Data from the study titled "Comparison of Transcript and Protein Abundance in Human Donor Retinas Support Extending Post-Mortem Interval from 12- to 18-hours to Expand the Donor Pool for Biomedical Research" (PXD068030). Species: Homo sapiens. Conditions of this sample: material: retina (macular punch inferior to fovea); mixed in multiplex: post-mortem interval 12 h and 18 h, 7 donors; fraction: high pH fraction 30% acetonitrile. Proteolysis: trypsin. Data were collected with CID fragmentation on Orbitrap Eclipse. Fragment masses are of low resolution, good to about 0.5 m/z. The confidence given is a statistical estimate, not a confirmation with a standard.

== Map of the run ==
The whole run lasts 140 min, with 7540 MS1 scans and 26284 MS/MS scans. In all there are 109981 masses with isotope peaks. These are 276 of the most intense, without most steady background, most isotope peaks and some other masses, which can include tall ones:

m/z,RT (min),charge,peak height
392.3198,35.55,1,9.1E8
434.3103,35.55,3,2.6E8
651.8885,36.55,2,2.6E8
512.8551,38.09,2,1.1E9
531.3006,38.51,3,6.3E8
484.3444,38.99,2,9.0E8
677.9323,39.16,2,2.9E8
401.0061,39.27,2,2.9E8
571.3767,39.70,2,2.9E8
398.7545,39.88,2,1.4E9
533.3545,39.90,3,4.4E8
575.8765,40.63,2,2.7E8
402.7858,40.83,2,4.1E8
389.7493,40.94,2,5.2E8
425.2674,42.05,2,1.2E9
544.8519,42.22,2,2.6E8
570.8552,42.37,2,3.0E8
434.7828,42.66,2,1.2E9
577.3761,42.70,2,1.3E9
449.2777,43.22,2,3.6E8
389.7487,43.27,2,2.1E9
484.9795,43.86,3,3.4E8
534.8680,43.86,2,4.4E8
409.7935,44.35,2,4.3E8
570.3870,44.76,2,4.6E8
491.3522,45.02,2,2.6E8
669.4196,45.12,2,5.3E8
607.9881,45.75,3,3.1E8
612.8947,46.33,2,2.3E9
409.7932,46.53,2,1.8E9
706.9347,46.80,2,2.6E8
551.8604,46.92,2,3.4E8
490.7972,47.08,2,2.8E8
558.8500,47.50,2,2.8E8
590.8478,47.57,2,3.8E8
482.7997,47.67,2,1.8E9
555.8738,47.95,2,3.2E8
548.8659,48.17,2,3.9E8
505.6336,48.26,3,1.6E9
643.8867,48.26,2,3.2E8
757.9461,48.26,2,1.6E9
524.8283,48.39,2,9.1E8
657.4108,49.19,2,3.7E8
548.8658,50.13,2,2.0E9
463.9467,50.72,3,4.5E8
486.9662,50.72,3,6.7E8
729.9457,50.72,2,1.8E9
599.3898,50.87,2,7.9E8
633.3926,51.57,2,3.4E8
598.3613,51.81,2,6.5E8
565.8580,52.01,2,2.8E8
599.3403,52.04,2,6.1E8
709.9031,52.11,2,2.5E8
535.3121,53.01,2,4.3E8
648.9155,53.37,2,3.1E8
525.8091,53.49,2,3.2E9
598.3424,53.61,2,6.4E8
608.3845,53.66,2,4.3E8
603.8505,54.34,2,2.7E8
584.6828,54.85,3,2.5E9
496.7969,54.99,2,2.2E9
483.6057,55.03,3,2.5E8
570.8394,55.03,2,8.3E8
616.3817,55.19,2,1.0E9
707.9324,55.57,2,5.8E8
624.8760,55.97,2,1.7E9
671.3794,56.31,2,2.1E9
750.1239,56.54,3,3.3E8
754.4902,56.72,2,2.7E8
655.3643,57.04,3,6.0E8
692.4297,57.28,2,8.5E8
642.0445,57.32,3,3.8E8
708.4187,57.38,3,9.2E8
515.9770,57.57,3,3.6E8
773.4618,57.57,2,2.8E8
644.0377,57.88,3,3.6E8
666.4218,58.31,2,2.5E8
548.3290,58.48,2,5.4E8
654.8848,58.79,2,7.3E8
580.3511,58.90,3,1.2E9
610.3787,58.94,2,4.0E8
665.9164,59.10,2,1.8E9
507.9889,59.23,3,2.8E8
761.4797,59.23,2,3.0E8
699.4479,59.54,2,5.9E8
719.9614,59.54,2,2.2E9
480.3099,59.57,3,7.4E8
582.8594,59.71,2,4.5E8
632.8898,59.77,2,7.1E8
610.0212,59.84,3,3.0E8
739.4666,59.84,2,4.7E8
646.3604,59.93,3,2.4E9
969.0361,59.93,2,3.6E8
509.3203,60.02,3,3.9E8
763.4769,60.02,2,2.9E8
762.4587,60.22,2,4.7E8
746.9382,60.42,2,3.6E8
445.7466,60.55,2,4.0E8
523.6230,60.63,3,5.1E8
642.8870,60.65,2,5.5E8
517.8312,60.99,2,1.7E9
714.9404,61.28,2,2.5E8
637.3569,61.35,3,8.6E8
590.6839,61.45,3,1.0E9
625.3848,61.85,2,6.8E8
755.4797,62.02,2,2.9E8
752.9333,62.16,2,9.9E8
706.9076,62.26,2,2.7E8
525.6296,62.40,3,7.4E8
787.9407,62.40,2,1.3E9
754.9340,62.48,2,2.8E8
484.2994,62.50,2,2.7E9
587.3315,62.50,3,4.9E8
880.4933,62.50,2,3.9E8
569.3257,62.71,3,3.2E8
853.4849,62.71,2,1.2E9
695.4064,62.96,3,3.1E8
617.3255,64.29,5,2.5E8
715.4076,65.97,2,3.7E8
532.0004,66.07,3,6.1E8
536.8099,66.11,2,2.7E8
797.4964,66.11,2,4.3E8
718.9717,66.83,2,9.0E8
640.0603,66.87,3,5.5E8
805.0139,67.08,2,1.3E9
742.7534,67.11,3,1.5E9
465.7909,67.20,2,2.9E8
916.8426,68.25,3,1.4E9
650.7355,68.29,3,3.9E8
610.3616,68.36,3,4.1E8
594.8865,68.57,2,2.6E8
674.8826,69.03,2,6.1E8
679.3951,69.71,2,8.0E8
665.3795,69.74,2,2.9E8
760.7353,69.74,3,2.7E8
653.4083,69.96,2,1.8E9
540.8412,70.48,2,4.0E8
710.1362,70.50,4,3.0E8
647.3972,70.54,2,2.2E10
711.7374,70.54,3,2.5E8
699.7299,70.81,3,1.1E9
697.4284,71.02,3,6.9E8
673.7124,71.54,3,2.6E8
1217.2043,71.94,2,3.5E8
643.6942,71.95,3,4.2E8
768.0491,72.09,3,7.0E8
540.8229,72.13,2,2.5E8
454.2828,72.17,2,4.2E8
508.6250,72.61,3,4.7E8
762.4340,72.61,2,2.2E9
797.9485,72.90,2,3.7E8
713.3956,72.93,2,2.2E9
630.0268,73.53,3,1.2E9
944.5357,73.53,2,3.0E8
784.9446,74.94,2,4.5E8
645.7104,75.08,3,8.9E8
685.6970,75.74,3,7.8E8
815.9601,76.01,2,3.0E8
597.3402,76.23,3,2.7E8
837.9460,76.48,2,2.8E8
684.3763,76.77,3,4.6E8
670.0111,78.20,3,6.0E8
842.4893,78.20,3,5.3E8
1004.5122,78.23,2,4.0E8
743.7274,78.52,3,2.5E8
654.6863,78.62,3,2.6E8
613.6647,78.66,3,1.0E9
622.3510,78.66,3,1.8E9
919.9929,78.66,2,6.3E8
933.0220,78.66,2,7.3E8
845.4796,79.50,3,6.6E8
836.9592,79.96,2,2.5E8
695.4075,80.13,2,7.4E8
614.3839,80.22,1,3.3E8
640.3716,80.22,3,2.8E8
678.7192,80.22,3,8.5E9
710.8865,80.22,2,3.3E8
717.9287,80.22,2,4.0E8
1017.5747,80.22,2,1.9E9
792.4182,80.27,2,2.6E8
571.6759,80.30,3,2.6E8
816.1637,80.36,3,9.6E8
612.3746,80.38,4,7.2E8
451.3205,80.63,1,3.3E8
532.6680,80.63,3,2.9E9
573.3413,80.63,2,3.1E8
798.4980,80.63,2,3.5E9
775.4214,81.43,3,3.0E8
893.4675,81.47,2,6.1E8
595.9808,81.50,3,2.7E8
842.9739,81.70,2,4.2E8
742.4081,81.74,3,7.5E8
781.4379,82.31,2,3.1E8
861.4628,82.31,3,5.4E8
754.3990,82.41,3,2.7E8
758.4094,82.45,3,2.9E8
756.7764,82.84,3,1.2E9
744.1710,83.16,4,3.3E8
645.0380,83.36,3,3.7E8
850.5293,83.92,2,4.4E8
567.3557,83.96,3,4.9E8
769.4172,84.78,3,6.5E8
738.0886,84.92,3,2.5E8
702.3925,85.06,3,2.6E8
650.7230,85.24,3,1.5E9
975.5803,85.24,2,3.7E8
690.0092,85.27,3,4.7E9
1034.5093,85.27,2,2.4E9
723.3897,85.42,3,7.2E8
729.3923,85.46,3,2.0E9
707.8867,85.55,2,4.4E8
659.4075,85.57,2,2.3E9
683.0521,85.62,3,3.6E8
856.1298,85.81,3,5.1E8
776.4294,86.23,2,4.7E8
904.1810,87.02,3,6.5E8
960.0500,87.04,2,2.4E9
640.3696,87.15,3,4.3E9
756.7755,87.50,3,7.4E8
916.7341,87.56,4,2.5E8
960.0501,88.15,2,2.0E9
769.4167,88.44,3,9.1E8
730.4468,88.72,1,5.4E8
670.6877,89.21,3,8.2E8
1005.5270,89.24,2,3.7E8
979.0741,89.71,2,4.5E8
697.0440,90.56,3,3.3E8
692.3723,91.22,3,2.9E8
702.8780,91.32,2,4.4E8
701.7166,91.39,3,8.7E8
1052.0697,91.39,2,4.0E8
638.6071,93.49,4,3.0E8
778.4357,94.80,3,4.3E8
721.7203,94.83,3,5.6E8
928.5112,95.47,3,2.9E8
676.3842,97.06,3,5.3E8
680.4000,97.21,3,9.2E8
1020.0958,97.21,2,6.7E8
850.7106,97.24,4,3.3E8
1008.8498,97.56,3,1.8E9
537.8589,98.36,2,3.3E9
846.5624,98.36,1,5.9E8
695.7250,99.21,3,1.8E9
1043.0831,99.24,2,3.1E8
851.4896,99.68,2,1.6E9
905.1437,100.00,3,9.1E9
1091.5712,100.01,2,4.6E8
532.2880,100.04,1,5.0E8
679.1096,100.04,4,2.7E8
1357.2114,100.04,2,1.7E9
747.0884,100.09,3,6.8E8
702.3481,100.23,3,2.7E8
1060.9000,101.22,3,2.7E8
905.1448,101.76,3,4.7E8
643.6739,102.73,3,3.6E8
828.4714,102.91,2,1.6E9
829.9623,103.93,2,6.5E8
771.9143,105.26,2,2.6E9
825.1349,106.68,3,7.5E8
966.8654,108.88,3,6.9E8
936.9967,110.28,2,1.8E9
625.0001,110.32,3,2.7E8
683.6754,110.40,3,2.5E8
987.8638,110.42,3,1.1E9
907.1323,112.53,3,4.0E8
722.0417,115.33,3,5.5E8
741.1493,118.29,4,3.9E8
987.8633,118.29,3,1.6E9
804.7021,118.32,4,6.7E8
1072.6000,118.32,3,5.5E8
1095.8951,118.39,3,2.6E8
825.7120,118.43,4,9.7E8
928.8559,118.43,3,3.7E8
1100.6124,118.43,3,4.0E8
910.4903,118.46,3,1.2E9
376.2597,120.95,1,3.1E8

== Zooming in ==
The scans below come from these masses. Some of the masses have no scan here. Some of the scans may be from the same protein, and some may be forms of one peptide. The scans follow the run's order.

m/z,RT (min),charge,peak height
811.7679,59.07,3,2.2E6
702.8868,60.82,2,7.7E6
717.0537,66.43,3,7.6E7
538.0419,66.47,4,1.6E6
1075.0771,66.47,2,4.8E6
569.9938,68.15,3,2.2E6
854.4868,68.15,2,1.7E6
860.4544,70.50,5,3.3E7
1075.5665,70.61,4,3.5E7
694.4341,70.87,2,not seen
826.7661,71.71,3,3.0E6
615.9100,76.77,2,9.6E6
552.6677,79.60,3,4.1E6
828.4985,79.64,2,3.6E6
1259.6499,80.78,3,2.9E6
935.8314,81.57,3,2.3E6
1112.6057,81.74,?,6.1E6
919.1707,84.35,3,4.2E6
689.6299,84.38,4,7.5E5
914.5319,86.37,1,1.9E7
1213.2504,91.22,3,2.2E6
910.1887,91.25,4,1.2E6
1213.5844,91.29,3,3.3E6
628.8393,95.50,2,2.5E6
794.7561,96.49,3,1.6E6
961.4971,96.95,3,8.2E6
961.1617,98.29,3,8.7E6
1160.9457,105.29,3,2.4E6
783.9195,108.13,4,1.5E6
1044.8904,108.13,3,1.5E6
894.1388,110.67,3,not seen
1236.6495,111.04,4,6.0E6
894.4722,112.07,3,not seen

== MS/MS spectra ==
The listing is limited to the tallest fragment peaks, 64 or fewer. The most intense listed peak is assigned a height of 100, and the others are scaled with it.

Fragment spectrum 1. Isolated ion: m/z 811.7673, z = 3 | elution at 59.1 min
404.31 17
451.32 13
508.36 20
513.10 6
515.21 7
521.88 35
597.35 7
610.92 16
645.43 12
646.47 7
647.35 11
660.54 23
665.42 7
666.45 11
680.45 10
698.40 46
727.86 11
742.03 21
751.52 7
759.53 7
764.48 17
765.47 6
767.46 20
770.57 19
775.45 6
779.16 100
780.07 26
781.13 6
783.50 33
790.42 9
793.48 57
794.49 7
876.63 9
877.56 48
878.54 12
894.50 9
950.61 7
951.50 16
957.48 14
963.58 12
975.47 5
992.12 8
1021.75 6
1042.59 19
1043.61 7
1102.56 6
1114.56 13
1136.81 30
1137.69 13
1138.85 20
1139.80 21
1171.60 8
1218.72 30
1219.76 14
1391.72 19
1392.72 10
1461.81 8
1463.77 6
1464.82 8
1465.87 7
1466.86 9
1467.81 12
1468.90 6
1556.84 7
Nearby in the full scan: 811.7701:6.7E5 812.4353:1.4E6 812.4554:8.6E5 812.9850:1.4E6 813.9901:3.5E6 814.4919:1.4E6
Candidates: {"[TMTpro]-SVSSVLPGC[Carbamidomethyl]AEPWNHGK[TMTpro]": 0.98}
Peak annotations:
y1+: 451.32
y2+: 508.36
y6++: 521.88
y3+: 645.43
b4-H2O+: 647.35
b4+: 665.42
y4+: 759.53
b5+: 764.48
b5+ isotope: 765.47
y11++: 779.16
b6+: 877.56
b6+ isotope: 878.54
b16++: 992.12
y16++: 1021.75
y6+: 1042.59
y6+ isotope: 1043.61
y7+: 1171.60
b11+: 1391.72
b11+ isotope: 1392.72
y11+: 1556.84

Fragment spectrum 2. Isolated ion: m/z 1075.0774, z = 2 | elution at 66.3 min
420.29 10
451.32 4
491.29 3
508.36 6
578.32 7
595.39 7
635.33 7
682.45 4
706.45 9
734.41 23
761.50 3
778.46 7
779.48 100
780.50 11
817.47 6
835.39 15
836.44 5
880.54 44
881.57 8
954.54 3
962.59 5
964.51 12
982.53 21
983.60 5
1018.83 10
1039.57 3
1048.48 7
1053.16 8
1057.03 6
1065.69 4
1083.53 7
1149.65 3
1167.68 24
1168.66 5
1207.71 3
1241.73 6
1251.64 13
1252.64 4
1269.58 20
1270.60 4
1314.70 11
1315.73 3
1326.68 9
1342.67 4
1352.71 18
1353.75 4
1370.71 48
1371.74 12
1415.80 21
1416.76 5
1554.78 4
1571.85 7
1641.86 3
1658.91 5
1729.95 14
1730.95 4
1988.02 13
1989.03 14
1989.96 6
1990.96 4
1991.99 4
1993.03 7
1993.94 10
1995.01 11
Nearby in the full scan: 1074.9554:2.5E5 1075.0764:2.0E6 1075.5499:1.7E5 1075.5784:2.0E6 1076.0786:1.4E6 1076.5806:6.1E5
Candidates: {"[TMTpro]-DASGVTFTWTPSSGK[TMTpro]": 0.99}
Peak annotations:
b1+: 420.29
y1+: 451.32
y2+: 508.36
y3+: 595.39
b4+: 635.33
y4+: 682.45
a5+: 706.45
b5+: 734.41
y5-H2O+: 761.50
y5+: 779.48
y5+ isotope: 780.50
b6-H2O+: 817.47
b6+: 835.39
b6+ isotope: 836.44
y6+: 880.54
y6+ isotope: 881.57
a7+: 954.54
b7-H2O+: 964.51
b7+: 982.53
b7+ isotope: 983.60
b8-H2O+: 1065.69
b8+: 1083.53
y8-H2O+: 1149.65
y8+: 1167.68
y8+ isotope: 1168.66
a9+: 1241.73
b9-H2O+: 1251.64
b9+: 1269.58
b9+ isotope: 1270.60
y9+: 1314.70
y9+ isotope: 1315.73
a10+: 1342.67
b10-H2O+: 1352.71
b10-H2O+ isotope: 1353.75
b10+: 1370.71
b10+ isotope: 1371.74
y10+: 1415.80
y10+ isotope: 1416.76
y12+: 1571.85
y13+: 1658.91
y14+: 1729.95
y14+ isotope: 1730.95

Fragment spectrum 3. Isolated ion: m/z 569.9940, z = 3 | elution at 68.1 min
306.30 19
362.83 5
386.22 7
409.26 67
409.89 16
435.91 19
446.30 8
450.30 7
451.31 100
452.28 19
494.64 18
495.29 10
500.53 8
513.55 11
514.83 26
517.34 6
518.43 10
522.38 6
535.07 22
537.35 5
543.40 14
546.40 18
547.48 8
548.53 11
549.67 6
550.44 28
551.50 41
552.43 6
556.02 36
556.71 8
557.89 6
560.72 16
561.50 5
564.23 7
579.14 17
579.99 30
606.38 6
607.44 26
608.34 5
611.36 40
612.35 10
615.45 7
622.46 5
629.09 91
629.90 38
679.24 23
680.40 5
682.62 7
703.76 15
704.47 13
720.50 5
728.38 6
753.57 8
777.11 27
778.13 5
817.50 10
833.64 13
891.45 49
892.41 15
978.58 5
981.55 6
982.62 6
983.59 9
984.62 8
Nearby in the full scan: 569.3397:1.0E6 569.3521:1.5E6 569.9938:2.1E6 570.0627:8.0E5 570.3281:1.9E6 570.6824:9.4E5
Candidates: {"[TMTpro]-YEMYPLGVK[TMTpro]": 0.99}
Peak annotations:
y5++: 409.26
b4++: 446.30
y1+: 451.31
y1+ isotope: 452.28
b5++: 494.64
y2+: 550.44
b6++: 551.50
y7++: 556.02
b7++: 579.99
y3+: 607.44
y3+ isotope: 608.34
b8++: 629.09
y4+: 720.50
b3+: 728.38
y5+: 817.50
b4+: 891.45
b4+ isotope: 892.41

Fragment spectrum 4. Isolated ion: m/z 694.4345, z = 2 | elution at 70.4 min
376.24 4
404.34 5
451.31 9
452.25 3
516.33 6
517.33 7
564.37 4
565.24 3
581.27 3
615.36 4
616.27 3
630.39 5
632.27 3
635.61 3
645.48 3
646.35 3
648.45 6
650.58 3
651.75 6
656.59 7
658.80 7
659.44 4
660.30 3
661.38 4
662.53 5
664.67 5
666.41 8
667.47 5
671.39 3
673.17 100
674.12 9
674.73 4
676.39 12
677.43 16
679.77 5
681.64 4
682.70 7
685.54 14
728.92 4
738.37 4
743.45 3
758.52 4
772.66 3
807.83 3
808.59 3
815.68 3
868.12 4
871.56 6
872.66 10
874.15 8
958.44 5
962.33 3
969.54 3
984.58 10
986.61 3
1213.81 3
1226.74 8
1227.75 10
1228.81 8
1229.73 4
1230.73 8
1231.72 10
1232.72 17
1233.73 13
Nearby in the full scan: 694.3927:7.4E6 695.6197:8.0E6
Candidates: {"[TMTpro]-VILLENLNR": 0.90}
Peak annotations:
a1+: 376.24
b1+: 404.34
y4+: 516.33
b2+: 517.33
b3+: 630.39
parent-H2O++: 685.54
y6+: 758.52
y7+: 871.56
b5+: 872.66
b6-NH3+: 969.54
y8+: 984.58
b6+: 986.61
b8+: 1213.81

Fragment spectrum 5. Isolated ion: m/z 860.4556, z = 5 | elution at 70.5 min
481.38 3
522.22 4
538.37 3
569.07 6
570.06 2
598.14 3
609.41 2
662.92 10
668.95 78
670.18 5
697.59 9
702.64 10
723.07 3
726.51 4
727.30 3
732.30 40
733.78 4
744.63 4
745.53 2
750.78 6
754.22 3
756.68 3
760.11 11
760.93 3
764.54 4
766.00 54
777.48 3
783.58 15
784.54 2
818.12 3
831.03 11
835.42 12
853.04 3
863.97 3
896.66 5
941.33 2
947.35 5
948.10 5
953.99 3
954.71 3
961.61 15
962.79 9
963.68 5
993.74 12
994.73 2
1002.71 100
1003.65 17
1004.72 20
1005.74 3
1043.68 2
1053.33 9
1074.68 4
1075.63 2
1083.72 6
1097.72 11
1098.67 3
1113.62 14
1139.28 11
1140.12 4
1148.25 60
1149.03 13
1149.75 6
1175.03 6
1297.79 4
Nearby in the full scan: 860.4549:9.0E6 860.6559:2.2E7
Candidates: {"[TMTpro]-AFQYVETHGEVC[Carbamidomethyl]PANWTPDSPTIK[TMTpro]PSPAASK[TMTpro]": 0.99}
Peak annotations:
y2+: 538.37
y3+: 609.41
y8++: 697.59
y15+++: 702.64
y5+: 777.48
b11++: 783.58
y7+: 961.61
y7+ isotope: 962.79
y14++: 1002.71
b15++: 1004.72
y15++: 1053.33
b16++: 1097.72
b24+++: 1113.62
b17-H2O++: 1139.28
b17++: 1148.25
b20++: 1297.79

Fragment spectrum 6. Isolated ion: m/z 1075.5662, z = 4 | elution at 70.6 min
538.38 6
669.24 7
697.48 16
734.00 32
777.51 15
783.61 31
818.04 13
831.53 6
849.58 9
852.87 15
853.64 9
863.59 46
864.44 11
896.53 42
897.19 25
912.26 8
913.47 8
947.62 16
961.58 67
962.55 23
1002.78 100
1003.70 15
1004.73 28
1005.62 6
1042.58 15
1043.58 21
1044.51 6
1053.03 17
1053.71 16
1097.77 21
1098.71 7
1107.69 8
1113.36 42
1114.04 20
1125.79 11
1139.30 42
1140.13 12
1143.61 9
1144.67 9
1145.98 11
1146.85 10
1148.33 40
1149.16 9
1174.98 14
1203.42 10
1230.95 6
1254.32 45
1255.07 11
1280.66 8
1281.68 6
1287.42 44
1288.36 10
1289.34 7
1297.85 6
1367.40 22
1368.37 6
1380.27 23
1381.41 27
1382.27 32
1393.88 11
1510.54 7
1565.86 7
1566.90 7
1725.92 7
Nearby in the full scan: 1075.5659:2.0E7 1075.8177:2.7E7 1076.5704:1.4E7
Candidates: {"[TMTpro]-AFQYVETHGEVC[Carbamidomethyl]PANWTPDSPTIK[TMTpro]PSPAASK[TMTpro] with an M+1 precursor": 0.90}
Peak annotations:
y2+: 538.38
b9++: 669.24
y8++: 697.48
b10++: 734.00
y5+: 777.51
b11++: 783.61
b12++: 863.59
y12++ or b5-NH3+: 896.53
b5+: 913.47
b14++: 947.62
y7+: 961.58
y7+ isotope: 962.55
y14++: 1002.78
b15++: 1004.73
b6+: 1042.58
y15++: 1053.03
b16++: 1097.77
b24+++: 1113.36
b17-H2O++: 1139.30
b7+: 1143.61
y16++ or b25+++: 1145.98
b17++: 1148.33
b26+++: 1174.98
y17++: 1203.42
b19++: 1254.32
b8+: 1280.66
b8+ isotope: 1281.68
y19++: 1287.42
b20++: 1297.85
y20++: 1367.40
y8+: 1393.88
b11+: 1565.86
b11+ isotope: 1566.90
b12+: 1725.92

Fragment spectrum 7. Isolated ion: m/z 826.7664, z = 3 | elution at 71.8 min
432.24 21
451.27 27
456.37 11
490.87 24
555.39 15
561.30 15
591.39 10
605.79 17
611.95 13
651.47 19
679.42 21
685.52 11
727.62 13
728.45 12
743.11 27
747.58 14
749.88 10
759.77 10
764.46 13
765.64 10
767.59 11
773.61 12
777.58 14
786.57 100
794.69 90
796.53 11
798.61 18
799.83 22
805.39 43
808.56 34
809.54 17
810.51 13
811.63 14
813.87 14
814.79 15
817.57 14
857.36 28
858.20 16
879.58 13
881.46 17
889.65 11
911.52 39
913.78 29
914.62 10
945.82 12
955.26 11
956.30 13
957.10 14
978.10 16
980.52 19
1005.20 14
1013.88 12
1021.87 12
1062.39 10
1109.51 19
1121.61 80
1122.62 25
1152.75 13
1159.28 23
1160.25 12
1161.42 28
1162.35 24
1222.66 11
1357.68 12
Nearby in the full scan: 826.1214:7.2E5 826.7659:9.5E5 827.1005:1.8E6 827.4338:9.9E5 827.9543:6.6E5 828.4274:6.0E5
Candidates: {"[TMTpro]-VTSMSAVEFTPLPTC[Carbamidomethyl]LQHR": 0.99}
Peak annotations:
y7++: 456.37
y9++: 561.30
y10++: 611.95
b10++: 679.42
y11++: 685.52
y12++: 749.88
b6+: 881.46
y7+: 911.52
b7+: 980.52
b8+: 1109.51
y9+: 1121.61
y9+ isotope: 1122.62
b18++: 1152.75
y10+: 1222.66
b10+: 1357.68

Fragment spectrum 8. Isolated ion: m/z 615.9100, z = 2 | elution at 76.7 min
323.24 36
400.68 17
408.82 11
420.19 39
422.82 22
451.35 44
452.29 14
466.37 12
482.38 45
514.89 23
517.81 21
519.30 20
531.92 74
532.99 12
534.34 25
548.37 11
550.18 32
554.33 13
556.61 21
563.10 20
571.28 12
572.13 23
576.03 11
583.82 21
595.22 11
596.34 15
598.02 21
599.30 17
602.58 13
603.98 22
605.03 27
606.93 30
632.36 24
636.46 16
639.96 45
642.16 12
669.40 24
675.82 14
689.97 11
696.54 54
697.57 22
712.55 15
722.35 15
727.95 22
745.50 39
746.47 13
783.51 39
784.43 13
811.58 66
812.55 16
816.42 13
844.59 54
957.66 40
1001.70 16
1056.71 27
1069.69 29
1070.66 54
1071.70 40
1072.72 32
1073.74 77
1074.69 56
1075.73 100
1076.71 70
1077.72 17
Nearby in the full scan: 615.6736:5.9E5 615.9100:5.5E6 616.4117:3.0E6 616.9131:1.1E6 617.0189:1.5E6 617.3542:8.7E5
Candidates: {"[TMTpro]-DVLIVLVR": 0.99}
Peak annotations:
b1+: 420.19
b2+: 519.30
y5+: 599.30
parent-H2O++: 606.93
b3+: 632.36
y6+: 712.55
b4+: 745.50
b4+ isotope: 746.47
y7+: 811.58
y7+ isotope: 812.55
b5+: 844.59
b6+: 957.66
b7+: 1056.71

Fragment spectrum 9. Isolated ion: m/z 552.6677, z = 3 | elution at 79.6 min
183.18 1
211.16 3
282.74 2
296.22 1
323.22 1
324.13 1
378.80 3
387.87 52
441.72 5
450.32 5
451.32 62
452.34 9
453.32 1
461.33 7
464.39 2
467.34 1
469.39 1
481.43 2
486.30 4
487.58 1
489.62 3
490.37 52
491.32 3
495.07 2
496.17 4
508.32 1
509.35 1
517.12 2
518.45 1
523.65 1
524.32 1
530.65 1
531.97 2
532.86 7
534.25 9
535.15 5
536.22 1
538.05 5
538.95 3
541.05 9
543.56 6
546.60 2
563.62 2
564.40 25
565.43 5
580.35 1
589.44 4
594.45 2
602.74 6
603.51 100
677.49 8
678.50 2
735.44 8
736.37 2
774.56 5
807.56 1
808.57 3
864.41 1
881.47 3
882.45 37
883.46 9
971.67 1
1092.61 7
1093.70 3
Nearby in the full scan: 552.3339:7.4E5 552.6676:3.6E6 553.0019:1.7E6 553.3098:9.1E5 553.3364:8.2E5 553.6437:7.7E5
Candidates: {"[TMTpro]-DLSDFPLIK[TMTpro]": 0.99}
Peak annotations:
y4++: 387.87
b5++: 441.72
y1+: 451.32
y1+ isotope: 452.34
y5++: 461.33
b6++: 490.37
y2+: 564.40
y2+ isotope: 565.43
b8-H2O++: 594.45
b8++: 603.51
y3+: 677.49
y3+ isotope: 678.50
b4+: 735.44
b4+ isotope: 736.37
y4+: 774.56
b5+: 882.45
b5+ isotope: 883.46
b7+: 1092.61
b7+ isotope: 1093.70

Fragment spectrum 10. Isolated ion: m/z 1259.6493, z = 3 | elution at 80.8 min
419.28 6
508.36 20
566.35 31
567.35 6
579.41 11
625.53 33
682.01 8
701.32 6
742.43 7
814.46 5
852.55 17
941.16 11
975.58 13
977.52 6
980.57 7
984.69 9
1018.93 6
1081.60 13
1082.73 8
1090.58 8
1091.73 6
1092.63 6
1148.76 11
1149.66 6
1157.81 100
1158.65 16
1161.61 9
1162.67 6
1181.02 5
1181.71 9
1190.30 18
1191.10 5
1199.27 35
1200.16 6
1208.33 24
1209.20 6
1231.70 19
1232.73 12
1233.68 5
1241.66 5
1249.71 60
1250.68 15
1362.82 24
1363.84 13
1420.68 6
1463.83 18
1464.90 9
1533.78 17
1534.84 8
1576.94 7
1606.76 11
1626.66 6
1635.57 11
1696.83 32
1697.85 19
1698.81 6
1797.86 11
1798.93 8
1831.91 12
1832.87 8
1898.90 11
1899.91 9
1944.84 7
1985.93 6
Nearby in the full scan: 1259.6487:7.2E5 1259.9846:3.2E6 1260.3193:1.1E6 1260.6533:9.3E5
Candidates: {"[TMTpro]-NFPPSQDASGDLYTTSSQLTLPATQC[Carbamidomethyl]LAGK[TMTpro]": 0.99}
Peak annotations:
b1+: 419.28
y2+: 508.36
b2+: 566.35
b2+ isotope: 567.35
y3+: 579.41
y9++: 625.53
y10++: 682.01
b4-H2O+: 742.43
y5+: 852.55
b15-H2O++: 941.16
b6+: 975.58
y6+: 980.57
b16-H2O++: 984.69
y7+: 1081.60
y7+ isotope: 1082.73
b7+: 1090.58
b7+ isotope: 1091.73
b19-H2O++: 1148.76
b19++: 1157.81
b8+: 1161.61
b8+ isotope: 1162.67
b20-H2O++: 1199.27
b20++: 1208.33
y9-H2O+ or b9-NH3+: 1231.70
y9+: 1249.71
y9+ isotope: 1250.68
y10+: 1362.82
y10+ isotope: 1363.84
b11+: 1420.68
y11+: 1463.83
y11+ isotope: 1464.90
b12+: 1533.78
b12+ isotope: 1534.84
y12+: 1576.94
y28++: 1606.76
b28++: 1635.57
b13+: 1696.83
b13+ isotope: 1697.85
b14+: 1797.86
b14+ isotope: 1798.93
b15+: 1898.90
b15+ isotope: 1899.91
b16+: 1985.93

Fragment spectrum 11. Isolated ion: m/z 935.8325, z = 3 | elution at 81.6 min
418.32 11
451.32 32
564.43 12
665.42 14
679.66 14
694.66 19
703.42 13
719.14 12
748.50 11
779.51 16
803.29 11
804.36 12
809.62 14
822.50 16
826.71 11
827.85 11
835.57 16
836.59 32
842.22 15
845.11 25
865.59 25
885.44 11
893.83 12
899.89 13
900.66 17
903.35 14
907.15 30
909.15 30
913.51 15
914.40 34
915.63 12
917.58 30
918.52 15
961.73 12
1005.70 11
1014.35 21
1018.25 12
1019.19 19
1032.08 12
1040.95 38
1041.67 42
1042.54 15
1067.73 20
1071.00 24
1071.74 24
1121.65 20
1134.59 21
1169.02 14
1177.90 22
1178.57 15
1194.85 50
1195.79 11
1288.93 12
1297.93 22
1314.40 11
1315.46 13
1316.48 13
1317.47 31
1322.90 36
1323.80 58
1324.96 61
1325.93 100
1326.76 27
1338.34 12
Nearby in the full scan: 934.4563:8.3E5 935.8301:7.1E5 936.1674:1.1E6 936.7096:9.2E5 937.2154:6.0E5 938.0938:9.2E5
Candidates: {"[TMTpro]-IAC[Carbamidomethyl]VSPSDRDFMETLNTLK[TMTpro]": 0.99}
Peak annotations:
b1+: 418.32
y1+: 451.32
y2+: 564.43
y3+: 665.42
b10++: 703.42
b4+: 748.50
y4+: 779.51
b5+: 835.57
y11++: 836.59
y12++: 893.83
b13++: 907.15
b15++: 1014.35
b16++: 1071.00
b17++: 1121.65
b8+: 1134.59
b18++: 1178.57
y18++: 1194.85

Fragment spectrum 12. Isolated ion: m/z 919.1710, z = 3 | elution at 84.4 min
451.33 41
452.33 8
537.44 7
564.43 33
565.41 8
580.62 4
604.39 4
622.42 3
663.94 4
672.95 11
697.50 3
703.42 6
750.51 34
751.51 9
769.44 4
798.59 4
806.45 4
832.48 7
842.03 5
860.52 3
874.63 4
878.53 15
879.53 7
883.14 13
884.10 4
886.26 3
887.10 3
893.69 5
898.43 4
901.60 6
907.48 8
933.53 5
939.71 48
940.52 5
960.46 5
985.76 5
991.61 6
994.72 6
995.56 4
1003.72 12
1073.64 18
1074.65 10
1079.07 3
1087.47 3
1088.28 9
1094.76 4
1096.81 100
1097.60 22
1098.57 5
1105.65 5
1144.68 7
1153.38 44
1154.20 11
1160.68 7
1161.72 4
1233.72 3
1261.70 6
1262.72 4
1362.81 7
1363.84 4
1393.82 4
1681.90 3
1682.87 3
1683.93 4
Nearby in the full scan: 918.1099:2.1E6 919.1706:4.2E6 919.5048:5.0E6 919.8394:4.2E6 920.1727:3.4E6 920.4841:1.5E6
Candidates: {"[TMTpro]-GLEVEQLSTTC[Carbamidomethyl]QNLQWLK[TMTpro]": 0.99}
Peak annotations:
y1+: 451.33
y1+ isotope: 452.33
y2+: 564.43
y2+ isotope: 565.41
b3+: 604.39
b9-H2O++: 622.42
b10-H2O++: 672.95
y8++: 697.50
b4+: 703.42
y3+: 750.51
y3+ isotope: 751.51
y10++: 798.59
b5+: 832.48
y11++: 842.03
y4-H2O+: 860.52
y4+: 878.53
y4+ isotope: 879.53
b13++: 883.14
y12++: 898.43
b14++: 939.71
b6+: 960.46
y5+: 991.61
b15-H2O++: 994.72
b15++: 1003.72
b7+: 1073.64
b7+ isotope: 1074.65
b16++: 1096.81
y6+: 1105.65
b17++: 1153.38
b8+: 1160.68
b8+ isotope: 1161.72
y7+: 1233.72
b9+: 1261.70
b9+ isotope: 1262.72
b10+: 1362.81
b10+ isotope: 1363.84
y8+: 1393.82

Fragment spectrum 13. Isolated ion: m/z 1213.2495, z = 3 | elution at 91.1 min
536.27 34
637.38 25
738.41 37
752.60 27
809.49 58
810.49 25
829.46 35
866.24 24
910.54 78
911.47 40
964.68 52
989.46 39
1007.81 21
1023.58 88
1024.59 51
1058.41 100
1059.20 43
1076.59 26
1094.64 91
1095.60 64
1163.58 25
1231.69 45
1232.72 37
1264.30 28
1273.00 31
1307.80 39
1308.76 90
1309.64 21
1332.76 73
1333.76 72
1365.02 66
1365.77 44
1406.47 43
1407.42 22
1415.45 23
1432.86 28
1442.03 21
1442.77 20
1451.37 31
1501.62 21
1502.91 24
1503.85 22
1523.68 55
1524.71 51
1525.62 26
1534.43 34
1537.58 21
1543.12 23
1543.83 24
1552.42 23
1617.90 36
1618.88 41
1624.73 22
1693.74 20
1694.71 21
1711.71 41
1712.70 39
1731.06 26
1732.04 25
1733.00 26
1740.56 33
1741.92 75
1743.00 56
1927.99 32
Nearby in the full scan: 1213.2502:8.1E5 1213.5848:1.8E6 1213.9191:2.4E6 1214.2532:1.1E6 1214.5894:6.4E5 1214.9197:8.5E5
Candidates: {"[TMTpro]-METYC[Carbamidomethyl]SSGSTDTSPVIDAVTHALTATTPYTR": 0.99}
Peak annotations:
y4+: 536.27
y5+: 637.38
y6+: 738.41
y7+: 809.49
y7+ isotope: 810.49
b4+: 829.46
y16++: 866.24
y8+: 910.54
y8+ isotope: 911.47
b5+: 989.46
y19++: 1007.81
y9+: 1023.58
y9+ isotope: 1024.59
y20++: 1058.41
b6+ or y10-H2O+: 1076.59
y10+: 1094.64
y10+ isotope: 1095.60
b7+: 1163.58
y11+: 1231.69
y11+ isotope: 1232.72
y12+: 1332.76
y12+ isotope: 1333.76
b23++: 1365.02
b24++: 1415.45
b25-H2O++: 1442.03
b26++: 1501.62
y14+: 1502.91
y14+ isotope: 1503.85
b11+: 1523.68
b11+ isotope: 1524.71
y29++: 1537.58
y15+: 1617.90
y15+ isotope: 1618.88
b12+: 1624.73
b13-H2O+: 1693.74
b13-H2O+ isotope: 1694.71
b13+: 1711.71
b13+ isotope: 1712.70
y16+: 1731.06
y16+ isotope: 1732.04

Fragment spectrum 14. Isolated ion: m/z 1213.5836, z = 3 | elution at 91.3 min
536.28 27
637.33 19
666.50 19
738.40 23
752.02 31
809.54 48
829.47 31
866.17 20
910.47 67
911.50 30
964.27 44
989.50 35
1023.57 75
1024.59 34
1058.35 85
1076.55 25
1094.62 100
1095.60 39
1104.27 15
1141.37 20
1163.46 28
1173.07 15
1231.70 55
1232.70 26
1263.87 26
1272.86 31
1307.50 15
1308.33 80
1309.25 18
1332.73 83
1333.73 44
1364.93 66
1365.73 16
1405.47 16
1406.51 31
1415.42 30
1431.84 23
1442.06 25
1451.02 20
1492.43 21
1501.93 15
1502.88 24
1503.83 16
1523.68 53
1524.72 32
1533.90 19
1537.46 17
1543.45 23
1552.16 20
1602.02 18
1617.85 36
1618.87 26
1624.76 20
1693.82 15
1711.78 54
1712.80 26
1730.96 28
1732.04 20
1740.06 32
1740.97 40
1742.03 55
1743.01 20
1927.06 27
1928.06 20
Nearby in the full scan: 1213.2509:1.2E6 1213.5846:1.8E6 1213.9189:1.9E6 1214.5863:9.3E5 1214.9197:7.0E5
Candidates: {"[TMTpro]-METYC[Carbamidomethyl]SSGSTDTSPVIDAVTHALTATTPYTR with an M+1 precursor": 0.99}
Peak annotations:
y4+: 536.28
y5+: 637.33
y6+: 738.40
y14++: 752.02
y7+ or y15++: 809.54
b4+: 829.47
y16++: 866.17
y8+: 910.47
y8+ isotope: 911.50
y18++: 964.27
b5+: 989.50
y9+: 1023.57
y9+ isotope: 1024.59
y20++: 1058.35
b6+: 1076.55
y10+: 1094.62
y10+ isotope: 1095.60
b18++: 1104.27
b7+: 1163.46
y11+: 1231.70
y11+ isotope: 1232.70
b21-H2O++: 1263.87
b21++: 1272.86
b9+: 1307.50
b22++: 1308.33
y12+: 1332.73
y12+ isotope: 1333.73
b23++: 1364.93
y27++: 1405.47
b24++: 1415.42
y13+: 1431.84
b25++: 1451.02
b26-H2O++: 1492.43
y14+: 1502.88
y14+ isotope: 1503.83
b11+: 1523.68
b11+ isotope: 1524.72
y29++: 1537.46
b27++: 1552.16
y30++: 1602.02
y15+: 1617.85
y15+ isotope: 1618.87
b12+: 1624.76
b13-H2O+: 1693.82
b13+: 1711.78
b13+ isotope: 1712.80
y16+: 1730.96
y16+ isotope: 1732.04
y18+: 1927.06
y18+ isotope: 1928.06

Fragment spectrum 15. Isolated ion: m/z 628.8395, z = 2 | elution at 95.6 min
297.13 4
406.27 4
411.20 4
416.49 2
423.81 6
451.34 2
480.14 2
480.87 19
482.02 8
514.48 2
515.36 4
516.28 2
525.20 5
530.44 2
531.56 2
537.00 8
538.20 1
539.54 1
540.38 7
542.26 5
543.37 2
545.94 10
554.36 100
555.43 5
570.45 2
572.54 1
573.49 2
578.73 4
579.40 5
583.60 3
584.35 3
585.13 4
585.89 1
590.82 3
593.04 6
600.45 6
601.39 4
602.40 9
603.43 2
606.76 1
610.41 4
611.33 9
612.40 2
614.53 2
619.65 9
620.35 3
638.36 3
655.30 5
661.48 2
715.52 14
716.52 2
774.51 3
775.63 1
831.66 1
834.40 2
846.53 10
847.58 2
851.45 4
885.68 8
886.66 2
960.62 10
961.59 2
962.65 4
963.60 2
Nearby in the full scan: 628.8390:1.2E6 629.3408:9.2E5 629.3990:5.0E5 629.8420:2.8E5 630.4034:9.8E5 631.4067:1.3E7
Candidates: {"[TMTpro]-TPVLMNFM": 0.99}
Peak annotations:
y2+: 297.13
b1+: 406.27
y3+: 411.20
y4-NH3+: 525.20
y4+: 542.26
y4+ isotope: 543.37
b3+: 602.40
b3+ isotope: 603.43
parent-H2O++: 619.65
y5-NH3+: 638.36
y5+: 655.30
b4+: 715.52
b4+ isotope: 716.52
b5+: 846.53
b5+ isotope: 847.58
y7+: 851.45
b6+: 960.62
b6+ isotope: 961.59

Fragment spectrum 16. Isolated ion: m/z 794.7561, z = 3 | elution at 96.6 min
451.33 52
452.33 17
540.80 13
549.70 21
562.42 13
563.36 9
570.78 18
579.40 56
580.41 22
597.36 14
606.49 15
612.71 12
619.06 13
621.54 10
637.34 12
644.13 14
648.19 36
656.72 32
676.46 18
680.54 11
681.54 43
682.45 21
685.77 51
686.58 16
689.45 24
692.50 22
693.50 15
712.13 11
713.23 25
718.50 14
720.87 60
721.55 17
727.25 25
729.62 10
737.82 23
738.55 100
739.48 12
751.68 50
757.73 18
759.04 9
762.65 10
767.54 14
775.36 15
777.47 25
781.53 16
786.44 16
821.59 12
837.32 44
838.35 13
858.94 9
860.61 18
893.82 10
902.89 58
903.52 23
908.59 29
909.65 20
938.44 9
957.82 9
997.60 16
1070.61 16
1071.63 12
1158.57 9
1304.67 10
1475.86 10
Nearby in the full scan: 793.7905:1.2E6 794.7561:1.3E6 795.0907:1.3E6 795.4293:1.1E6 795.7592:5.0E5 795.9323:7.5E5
Candidates: {"[TMTpro]-N[Deamidated]DFMGSLSFGISELQK[TMTpro]": 0.95}
Peak annotations:
y1+: 451.33
y1+ isotope: 452.33
y2-NH3+: 562.42
y2+: 579.40
y2+ isotope: 580.41
y9++: 656.72
b10++: 681.54
y3+: 692.50
b11++: 737.82
b12++: 781.53
y4+: 821.59
b14++: 902.89
y5+: 908.59
y5+ isotope: 909.65
b7+: 1070.61
b7+ isotope: 1071.63
b9+: 1304.67

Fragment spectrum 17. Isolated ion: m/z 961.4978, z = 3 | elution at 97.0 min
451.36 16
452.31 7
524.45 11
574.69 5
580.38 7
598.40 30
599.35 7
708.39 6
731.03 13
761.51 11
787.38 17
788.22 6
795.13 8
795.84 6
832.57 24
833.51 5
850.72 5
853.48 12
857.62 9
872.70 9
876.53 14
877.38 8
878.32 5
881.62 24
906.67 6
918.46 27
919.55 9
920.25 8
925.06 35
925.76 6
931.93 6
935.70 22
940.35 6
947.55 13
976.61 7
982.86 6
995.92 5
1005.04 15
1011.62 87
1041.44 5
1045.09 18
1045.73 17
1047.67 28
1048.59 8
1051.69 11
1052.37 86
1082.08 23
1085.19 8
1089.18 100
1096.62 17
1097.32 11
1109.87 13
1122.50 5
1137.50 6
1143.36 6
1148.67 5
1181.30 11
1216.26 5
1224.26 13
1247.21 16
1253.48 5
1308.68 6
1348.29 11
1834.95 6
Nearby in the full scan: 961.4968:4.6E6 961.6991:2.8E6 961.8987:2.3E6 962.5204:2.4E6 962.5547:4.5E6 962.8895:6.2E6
Candidates: {"[TMTpro]-FPLMLDM[Oxidation]YELC[Carbamidomethyl]TPELQEK[TMTpro] with an M+1 precursor": 0.75, "[TMTpro]-FPLM[Oxidation]LDMYELC[Carbamidomethyl]TPELQEK[TMTpro] with an M+1 precursor": 0.10}
Too few site-determining ions to place the modification firmly.
Peak annotations (first sequence):
y1+: 451.36
y6++: 524.45
y2+: 580.38
y3+: 708.39
b9++: 731.03
b10++: 787.38
y11++: 857.62
b5+: 906.67
y14++: 1045.09
y6+: 1047.67
y6+ isotope: 1048.59
y7+: 1148.67
y8+: 1308.68
b12+: 1834.95

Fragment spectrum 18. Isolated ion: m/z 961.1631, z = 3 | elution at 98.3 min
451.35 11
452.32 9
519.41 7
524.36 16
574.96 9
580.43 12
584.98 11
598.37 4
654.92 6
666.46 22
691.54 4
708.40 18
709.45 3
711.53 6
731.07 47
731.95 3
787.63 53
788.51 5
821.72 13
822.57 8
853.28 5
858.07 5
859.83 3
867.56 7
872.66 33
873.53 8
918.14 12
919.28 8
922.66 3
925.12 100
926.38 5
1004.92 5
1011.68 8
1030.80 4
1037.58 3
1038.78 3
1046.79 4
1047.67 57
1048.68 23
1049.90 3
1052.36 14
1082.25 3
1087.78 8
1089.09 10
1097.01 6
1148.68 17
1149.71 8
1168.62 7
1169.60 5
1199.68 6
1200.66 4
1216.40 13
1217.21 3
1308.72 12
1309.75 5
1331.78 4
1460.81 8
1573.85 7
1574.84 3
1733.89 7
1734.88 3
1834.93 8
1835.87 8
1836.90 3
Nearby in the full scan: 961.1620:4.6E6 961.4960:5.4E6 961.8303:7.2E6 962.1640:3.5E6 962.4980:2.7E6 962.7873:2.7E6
Candidates: {"[TMTpro]-FPLM[Oxidation]LDMYELC[Carbamidomethyl]TPELQEK[TMTpro]": 0.98}
Peak annotations:
y1+: 451.35
y6++: 524.36
y7++: 574.96
y2+: 580.43
b7++: 584.98
y8++: 654.92
b8++: 666.46
y3+: 708.40
y3+ isotope: 709.45
y9++: 711.53
b9++: 731.07
b10++: 787.63
y4+: 821.72
y4+ isotope: 822.57
b11++: 867.56
b12++: 918.14
b5+: 922.66
b6+: 1037.58
y6+: 1047.67
y6+ isotope: 1048.68
b15++: 1087.78
y7+: 1148.68
y7+ isotope: 1149.71
b7+: 1168.62
b7+ isotope: 1169.60
b17++: 1216.40
y8+: 1308.72
y8+ isotope: 1309.75
b8+: 1331.78
b9+: 1460.81
b10+: 1573.85
b10+ isotope: 1574.84
b11+: 1733.89
b11+ isotope: 1734.88
b12+: 1834.93
b12+ isotope: 1835.87

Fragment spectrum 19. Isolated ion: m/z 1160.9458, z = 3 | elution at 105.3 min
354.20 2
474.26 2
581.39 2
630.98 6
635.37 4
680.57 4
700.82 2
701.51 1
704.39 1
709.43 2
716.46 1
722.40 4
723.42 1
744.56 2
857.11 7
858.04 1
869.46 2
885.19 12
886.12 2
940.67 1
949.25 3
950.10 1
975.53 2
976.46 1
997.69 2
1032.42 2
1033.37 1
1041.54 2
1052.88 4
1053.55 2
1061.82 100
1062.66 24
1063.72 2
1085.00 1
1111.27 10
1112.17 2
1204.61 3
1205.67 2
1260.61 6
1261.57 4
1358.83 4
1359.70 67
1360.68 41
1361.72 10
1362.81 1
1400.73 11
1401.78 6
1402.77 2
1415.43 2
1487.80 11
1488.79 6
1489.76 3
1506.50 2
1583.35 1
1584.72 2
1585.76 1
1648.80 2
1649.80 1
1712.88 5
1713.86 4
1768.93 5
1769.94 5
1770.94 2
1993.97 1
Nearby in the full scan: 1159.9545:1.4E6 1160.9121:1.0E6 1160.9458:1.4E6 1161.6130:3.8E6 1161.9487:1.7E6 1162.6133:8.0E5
Candidates: {"[TMTpro]-QLYC[Carbamidomethyl]YEVVPQQPALSPVTQC[Carbamidomethyl]VLESVLR": 0.99}
Peak annotations:
y4+: 474.26
b6++: 581.39
b7++: 630.98
b3+: 709.43
y6+: 716.46
y13++: 744.56
b11++: 857.11
b4+: 869.46
y16++: 885.19
y17++: 949.25
y8+: 975.53
y8+ isotope: 976.46
b14++: 997.69
y19++: 1061.82
y20++: 1111.27
y10+: 1204.61
y10+ isotope: 1205.67
b7+: 1260.61
b7+ isotope: 1261.57
b8+: 1359.70
b8+ isotope: 1360.68
y12+: 1400.73
y12+ isotope: 1401.78
y13+: 1487.80
y13+ isotope: 1488.79
b10+: 1584.72
b10+ isotope: 1585.76
b11+: 1712.88
b11+ isotope: 1713.86
y16+: 1768.93
y16+ isotope: 1769.94

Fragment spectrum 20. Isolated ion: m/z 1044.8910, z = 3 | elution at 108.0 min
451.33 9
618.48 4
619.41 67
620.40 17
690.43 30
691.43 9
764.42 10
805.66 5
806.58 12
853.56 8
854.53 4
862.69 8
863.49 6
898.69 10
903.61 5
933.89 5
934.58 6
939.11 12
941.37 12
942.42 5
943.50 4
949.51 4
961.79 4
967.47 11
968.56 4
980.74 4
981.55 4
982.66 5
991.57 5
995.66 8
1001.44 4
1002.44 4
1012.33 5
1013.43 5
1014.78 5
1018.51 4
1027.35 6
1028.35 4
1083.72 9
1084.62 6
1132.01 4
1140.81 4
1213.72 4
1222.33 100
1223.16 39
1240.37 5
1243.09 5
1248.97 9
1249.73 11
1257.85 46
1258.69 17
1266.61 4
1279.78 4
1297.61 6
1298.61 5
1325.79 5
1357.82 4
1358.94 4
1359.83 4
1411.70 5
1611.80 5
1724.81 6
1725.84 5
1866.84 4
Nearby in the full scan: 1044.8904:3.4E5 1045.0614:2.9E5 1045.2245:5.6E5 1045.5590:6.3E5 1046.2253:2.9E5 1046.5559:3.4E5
Candidates: {"[TMTpro]-EEC[Carbamidomethyl]FAVGSLSQVIAADLANYAPAK[TMTpro]": 0.99}
Peak annotations:
y1+: 451.33
y3+: 619.41
y3+ isotope: 620.40
y4+: 690.43
y4+ isotope: 691.43
b12++: 806.58
y5+: 853.56
y5+ isotope: 854.53
b13++: 862.69
b14++: 898.69
b15++: 933.89
b5+: 941.37
b5+ isotope: 942.42
y6-H2O+: 949.51
y6+: 967.47
y6+ isotope: 968.56
b16-H2O++: 982.66
b16++: 991.57
y17++: 1018.51
b18++: 1083.72
b20++: 1222.33
b21-H2O++ or b21-NH3++: 1248.97
y9-NH3+: 1249.73
b21++: 1257.85
y9+: 1266.61
b9+: 1297.61
b9+ isotope: 1298.61
b12+: 1611.80
b13+: 1724.81
b13+ isotope: 1725.84
b15+: 1866.84

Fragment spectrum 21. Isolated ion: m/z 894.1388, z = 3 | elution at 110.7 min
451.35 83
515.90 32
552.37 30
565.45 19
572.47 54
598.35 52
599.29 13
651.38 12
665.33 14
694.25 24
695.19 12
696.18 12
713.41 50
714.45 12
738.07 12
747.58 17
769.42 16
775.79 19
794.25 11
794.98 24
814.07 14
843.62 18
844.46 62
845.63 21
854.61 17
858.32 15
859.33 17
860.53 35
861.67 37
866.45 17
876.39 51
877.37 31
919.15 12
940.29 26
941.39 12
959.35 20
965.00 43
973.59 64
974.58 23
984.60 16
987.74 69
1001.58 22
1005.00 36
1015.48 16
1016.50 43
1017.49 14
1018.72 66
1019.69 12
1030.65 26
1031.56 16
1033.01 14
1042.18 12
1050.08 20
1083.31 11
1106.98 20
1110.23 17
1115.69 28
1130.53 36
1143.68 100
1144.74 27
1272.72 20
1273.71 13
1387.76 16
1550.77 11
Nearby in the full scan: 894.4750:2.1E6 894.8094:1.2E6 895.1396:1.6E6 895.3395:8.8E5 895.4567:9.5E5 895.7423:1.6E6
Candidates: {"[TMTpro]-LLTDILGIEDYNGDMDFK[TMTpro]": 0.99}
Peak annotations:
y1+: 451.35
b8++: 572.47
y2+: 598.35
y2+ isotope: 599.29
b10++: 694.25
y3+: 713.41
y3+ isotope: 714.45
b4+: 747.58
y10++: 769.42
b11++: 775.79
y4+: 844.46
y4+ isotope: 845.63
y12++: 854.61
b5+: 860.53
b13++: 861.67
b14++: 919.15
y5+: 959.35
b6+: 973.59
b6+ isotope: 974.58
b15++: 984.60
y6+: 1016.50
y6+ isotope: 1017.49
b7+: 1030.65
b7+ isotope: 1031.56
b16-H2O++: 1033.01
b16++: 1042.18
b17++ or a8+: 1115.69
y7+: 1130.53
b8+: 1143.68
b8+ isotope: 1144.74
b9+: 1272.72
b9+ isotope: 1273.71
b10+: 1387.76
b11+: 1550.77

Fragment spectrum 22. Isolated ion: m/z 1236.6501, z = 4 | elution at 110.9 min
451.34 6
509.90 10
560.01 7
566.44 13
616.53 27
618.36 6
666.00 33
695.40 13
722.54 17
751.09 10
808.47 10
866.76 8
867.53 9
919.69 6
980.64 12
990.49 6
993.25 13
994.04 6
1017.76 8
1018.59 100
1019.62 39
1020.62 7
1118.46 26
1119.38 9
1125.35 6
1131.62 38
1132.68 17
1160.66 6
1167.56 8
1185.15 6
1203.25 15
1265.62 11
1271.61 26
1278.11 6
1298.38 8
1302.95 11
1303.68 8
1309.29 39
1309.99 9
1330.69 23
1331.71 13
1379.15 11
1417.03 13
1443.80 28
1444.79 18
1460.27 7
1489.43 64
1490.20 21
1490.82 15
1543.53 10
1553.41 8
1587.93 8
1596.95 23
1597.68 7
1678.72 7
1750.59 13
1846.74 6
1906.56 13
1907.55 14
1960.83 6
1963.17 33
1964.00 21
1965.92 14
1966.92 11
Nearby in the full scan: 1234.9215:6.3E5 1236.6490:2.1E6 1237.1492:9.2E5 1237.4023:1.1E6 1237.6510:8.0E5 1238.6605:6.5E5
Candidates: {"[TMTpro]-ISIENEQLVIGSYSQPSDSWDK[TMTpro]DYDSFVLPLLEDK[TMTpro] with an M+1 precursor": 0.99}
Peak annotations:
y1+: 451.34
y6++: 509.90
y7++ or y2+: 566.44
b3+: 618.36
b9++: 666.00
y3+: 695.40
b10++: 722.54
b11++: 751.09
y4+: 808.47
b14++: 919.69
b6+: 990.49
y20+++: 993.25
y6+: 1018.59
y6+ isotope: 1019.62
b7+: 1118.46
b7+ isotope: 1119.38
y7+: 1131.62
y7+ isotope: 1132.68
b19-H2O++ or y25+++: 1167.56
y15++: 1203.25
b9+: 1330.69
b9+ isotope: 1331.71
b10+: 1443.80
b10+ isotope: 1444.79
y20++: 1489.43
b22++: 1543.53
y21++: 1553.41
b12+: 1587.93
y22++: 1596.95
y23++: 1678.72
y25++: 1750.59
b28++: 1906.56
b29++: 1963.17
b15+: 1965.92
b15+ isotope: 1966.92

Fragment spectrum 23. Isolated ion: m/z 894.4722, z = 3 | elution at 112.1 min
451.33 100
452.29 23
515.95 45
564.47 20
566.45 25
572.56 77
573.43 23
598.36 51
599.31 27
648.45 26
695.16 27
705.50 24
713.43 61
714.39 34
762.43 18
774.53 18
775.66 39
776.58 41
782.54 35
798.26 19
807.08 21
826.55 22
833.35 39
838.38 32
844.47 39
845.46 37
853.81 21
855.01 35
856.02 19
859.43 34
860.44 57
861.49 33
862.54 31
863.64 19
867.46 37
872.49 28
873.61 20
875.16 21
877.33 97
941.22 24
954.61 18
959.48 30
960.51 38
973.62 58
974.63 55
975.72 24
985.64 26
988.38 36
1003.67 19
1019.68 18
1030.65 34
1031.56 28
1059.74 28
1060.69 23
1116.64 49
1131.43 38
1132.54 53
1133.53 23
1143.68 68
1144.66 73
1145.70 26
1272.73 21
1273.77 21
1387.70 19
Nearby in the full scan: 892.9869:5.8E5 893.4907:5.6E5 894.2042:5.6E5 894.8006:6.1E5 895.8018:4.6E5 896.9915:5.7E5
Against scan 21, the neutral mass is about 1.00 Da heavier. Shared peaks include scan 21's b9+, b10+, y1+, y2+, y3+, y4+, y5+ and y12++.
Candidates: {"[TMTpro]-LLTDILGIEDYN[Deamidated]GDMDFK[TMTpro]": 0.85, "[TMTpro]-LLTDILGIEDYNGDMDFK[TMTpro] with an M+1 precursor": 0.05}
The 1 Da shift has two readings: isotope or deamidation.
Peak annotations (first sequence):
y1+: 451.33
y1+ isotope: 452.29
y7++: 566.45
y2+: 598.36
y9++: 705.50
y3+: 713.43
y3+ isotope: 714.39
y11++: 826.55
b12++: 833.35
y4+: 844.47
y12++: 855.01
b5+: 860.44
b5+ isotope: 861.49
y5+: 959.48
b6+: 973.62
b7+: 1030.65
b7+ isotope: 1031.56
y7+: 1131.43
y17++: 1132.54
b8+: 1143.68
b9+: 1272.73
b10+: 1387.70

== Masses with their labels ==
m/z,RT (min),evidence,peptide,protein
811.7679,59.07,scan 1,[TMTpro]-SVSSVLPGC[Carbamidomethyl]AEPWNHGK[TMTpro],IGHA1
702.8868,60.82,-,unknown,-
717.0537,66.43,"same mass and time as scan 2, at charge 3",[TMTpro]-DASGVTFTWTPSSGK[TMTpro],IGHA1
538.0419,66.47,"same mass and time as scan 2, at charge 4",[TMTpro]-DASGVTFTWTPSSGK[TMTpro],IGHA1
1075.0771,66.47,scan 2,[TMTpro]-DASGVTFTWTPSSGK[TMTpro],IGHA1
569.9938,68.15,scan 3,[TMTpro]-YEMYPLGVK[TMTpro],BDH1
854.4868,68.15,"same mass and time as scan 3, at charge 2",[TMTpro]-YEMYPLGVK[TMTpro],BDH1
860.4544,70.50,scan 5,[TMTpro]-AFQYVETHGEVC[Carbamidomethyl]PANWTPDSPTIK[TMTpro]PSPAASK[TMTpro],PRDX3
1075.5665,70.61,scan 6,[TMTpro]-AFQYVETHGEVC[Carbamidomethyl]PANWTPDSPTIK[TMTpro]PSPAASK[TMTpro] with an M+1 precursor,PRDX3
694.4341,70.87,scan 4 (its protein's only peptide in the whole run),[TMTpro]-VILLENLNR,CUL9 (rests on one peptide)
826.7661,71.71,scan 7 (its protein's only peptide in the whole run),[TMTpro]-VTSMSAVEFTPLPTC[Carbamidomethyl]LQHR,PLXDC1 (rests on one peptide)
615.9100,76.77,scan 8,[TMTpro]-DVLIVLVR,PRKCB
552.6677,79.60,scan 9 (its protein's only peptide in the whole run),[TMTpro]-DLSDFPLIK[TMTpro],MSH3 (rests on one peptide)
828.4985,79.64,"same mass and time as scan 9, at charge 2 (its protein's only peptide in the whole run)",[TMTpro]-DLSDFPLIK[TMTpro],MSH3 (rests on one peptide)
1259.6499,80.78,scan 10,[TMTpro]-NFPPSQDASGDLYTTSSQLTLPATQC[Carbamidomethyl]LAGK[TMTpro],IGHA1
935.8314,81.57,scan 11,[TMTpro]-IAC[Carbamidomethyl]VSPSDRDFMETLNTLK[TMTpro],KIF21A (or a close relative)
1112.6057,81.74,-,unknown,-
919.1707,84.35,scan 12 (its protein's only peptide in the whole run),[TMTpro]-GLEVEQLSTTC[Carbamidomethyl]QNLQWLK[TMTpro],PDE4DIP (rests on one peptide)
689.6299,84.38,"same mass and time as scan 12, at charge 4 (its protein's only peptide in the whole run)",[TMTpro]-GLEVEQLSTTC[Carbamidomethyl]QNLQWLK[TMTpro],PDE4DIP (rests on one peptide)
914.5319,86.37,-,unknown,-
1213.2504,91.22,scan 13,[TMTpro]-METYC[Carbamidomethyl]SSGSTDTSPVIDAVTHALTATTPYTR,BDH1
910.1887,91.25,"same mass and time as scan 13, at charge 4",[TMTpro]-METYC[Carbamidomethyl]SSGSTDTSPVIDAVTHALTATTPYTR,BDH1
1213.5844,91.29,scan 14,[TMTpro]-METYC[Carbamidomethyl]SSGSTDTSPVIDAVTHALTATTPYTR with an M+1 precursor,BDH1
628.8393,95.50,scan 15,[TMTpro]-TPVLMNFM,GHITM
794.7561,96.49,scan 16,[TMTpro]-N[Deamidated]DFMGSLSFGISELQK[TMTpro],PRKCB
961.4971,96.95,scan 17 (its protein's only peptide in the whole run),[TMTpro]-FPLMLDM[Oxidation]YELC[Carbamidomethyl]TPELQEK[TMTpro] with an M+1 precursor (site uncertain),USP14 (rests on one peptide)
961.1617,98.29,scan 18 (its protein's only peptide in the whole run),[TMTpro]-FPLM[Oxidation]LDMYELC[Carbamidomethyl]TPELQEK[TMTpro],USP14 (rests on one peptide)
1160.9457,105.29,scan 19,[TMTpro]-QLYC[Carbamidomethyl]YEVVPQQPALSPVTQC[Carbamidomethyl]VLESVLR,CORO7 (or a close relative)
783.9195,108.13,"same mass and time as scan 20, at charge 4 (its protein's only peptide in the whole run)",[TMTpro]-EEC[Carbamidomethyl]FAVGSLSQVIAADLANYAPAK[TMTpro],SCFD2 (rests on one peptide)
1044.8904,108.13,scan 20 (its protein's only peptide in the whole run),[TMTpro]-EEC[Carbamidomethyl]FAVGSLSQVIAADLANYAPAK[TMTpro],SCFD2 (rests on one peptide)
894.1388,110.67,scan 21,[TMTpro]-LLTDILGIEDYNGDMDFK[TMTpro],PNPT1
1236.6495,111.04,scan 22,[TMTpro]-ISIENEQLVIGSYSQPSDSWDK[TMTpro]DYDSFVLPLLEDK[TMTpro] with an M+1 precursor,TWF1
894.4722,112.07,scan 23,[TMTpro]-LLTDILGIEDYN[Deamidated]GDMDFK[TMTpro],PNPT1

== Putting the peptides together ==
- Scans 1, 2 and 10: 3 peptides of Immunoglobulin heavy constant alpha 1 (IGHA1, P01876). These scans cover residues 52-81, 154-168 and 184-200 of its 398 residues.
- Scans 3, 13 and 14: 2 peptides of D-beta-hydroxybutyrate dehydrogenase, mitochondrial (BDH1, Q02338). These scans cover residues 224-232 and 284-314 of its 343 residues.
- Scans 8 and 16: 2 peptides of Protein kinase C beta type (PRKCB, P05771). These scans cover residues 171-178 and 253-268 of its 671 residues.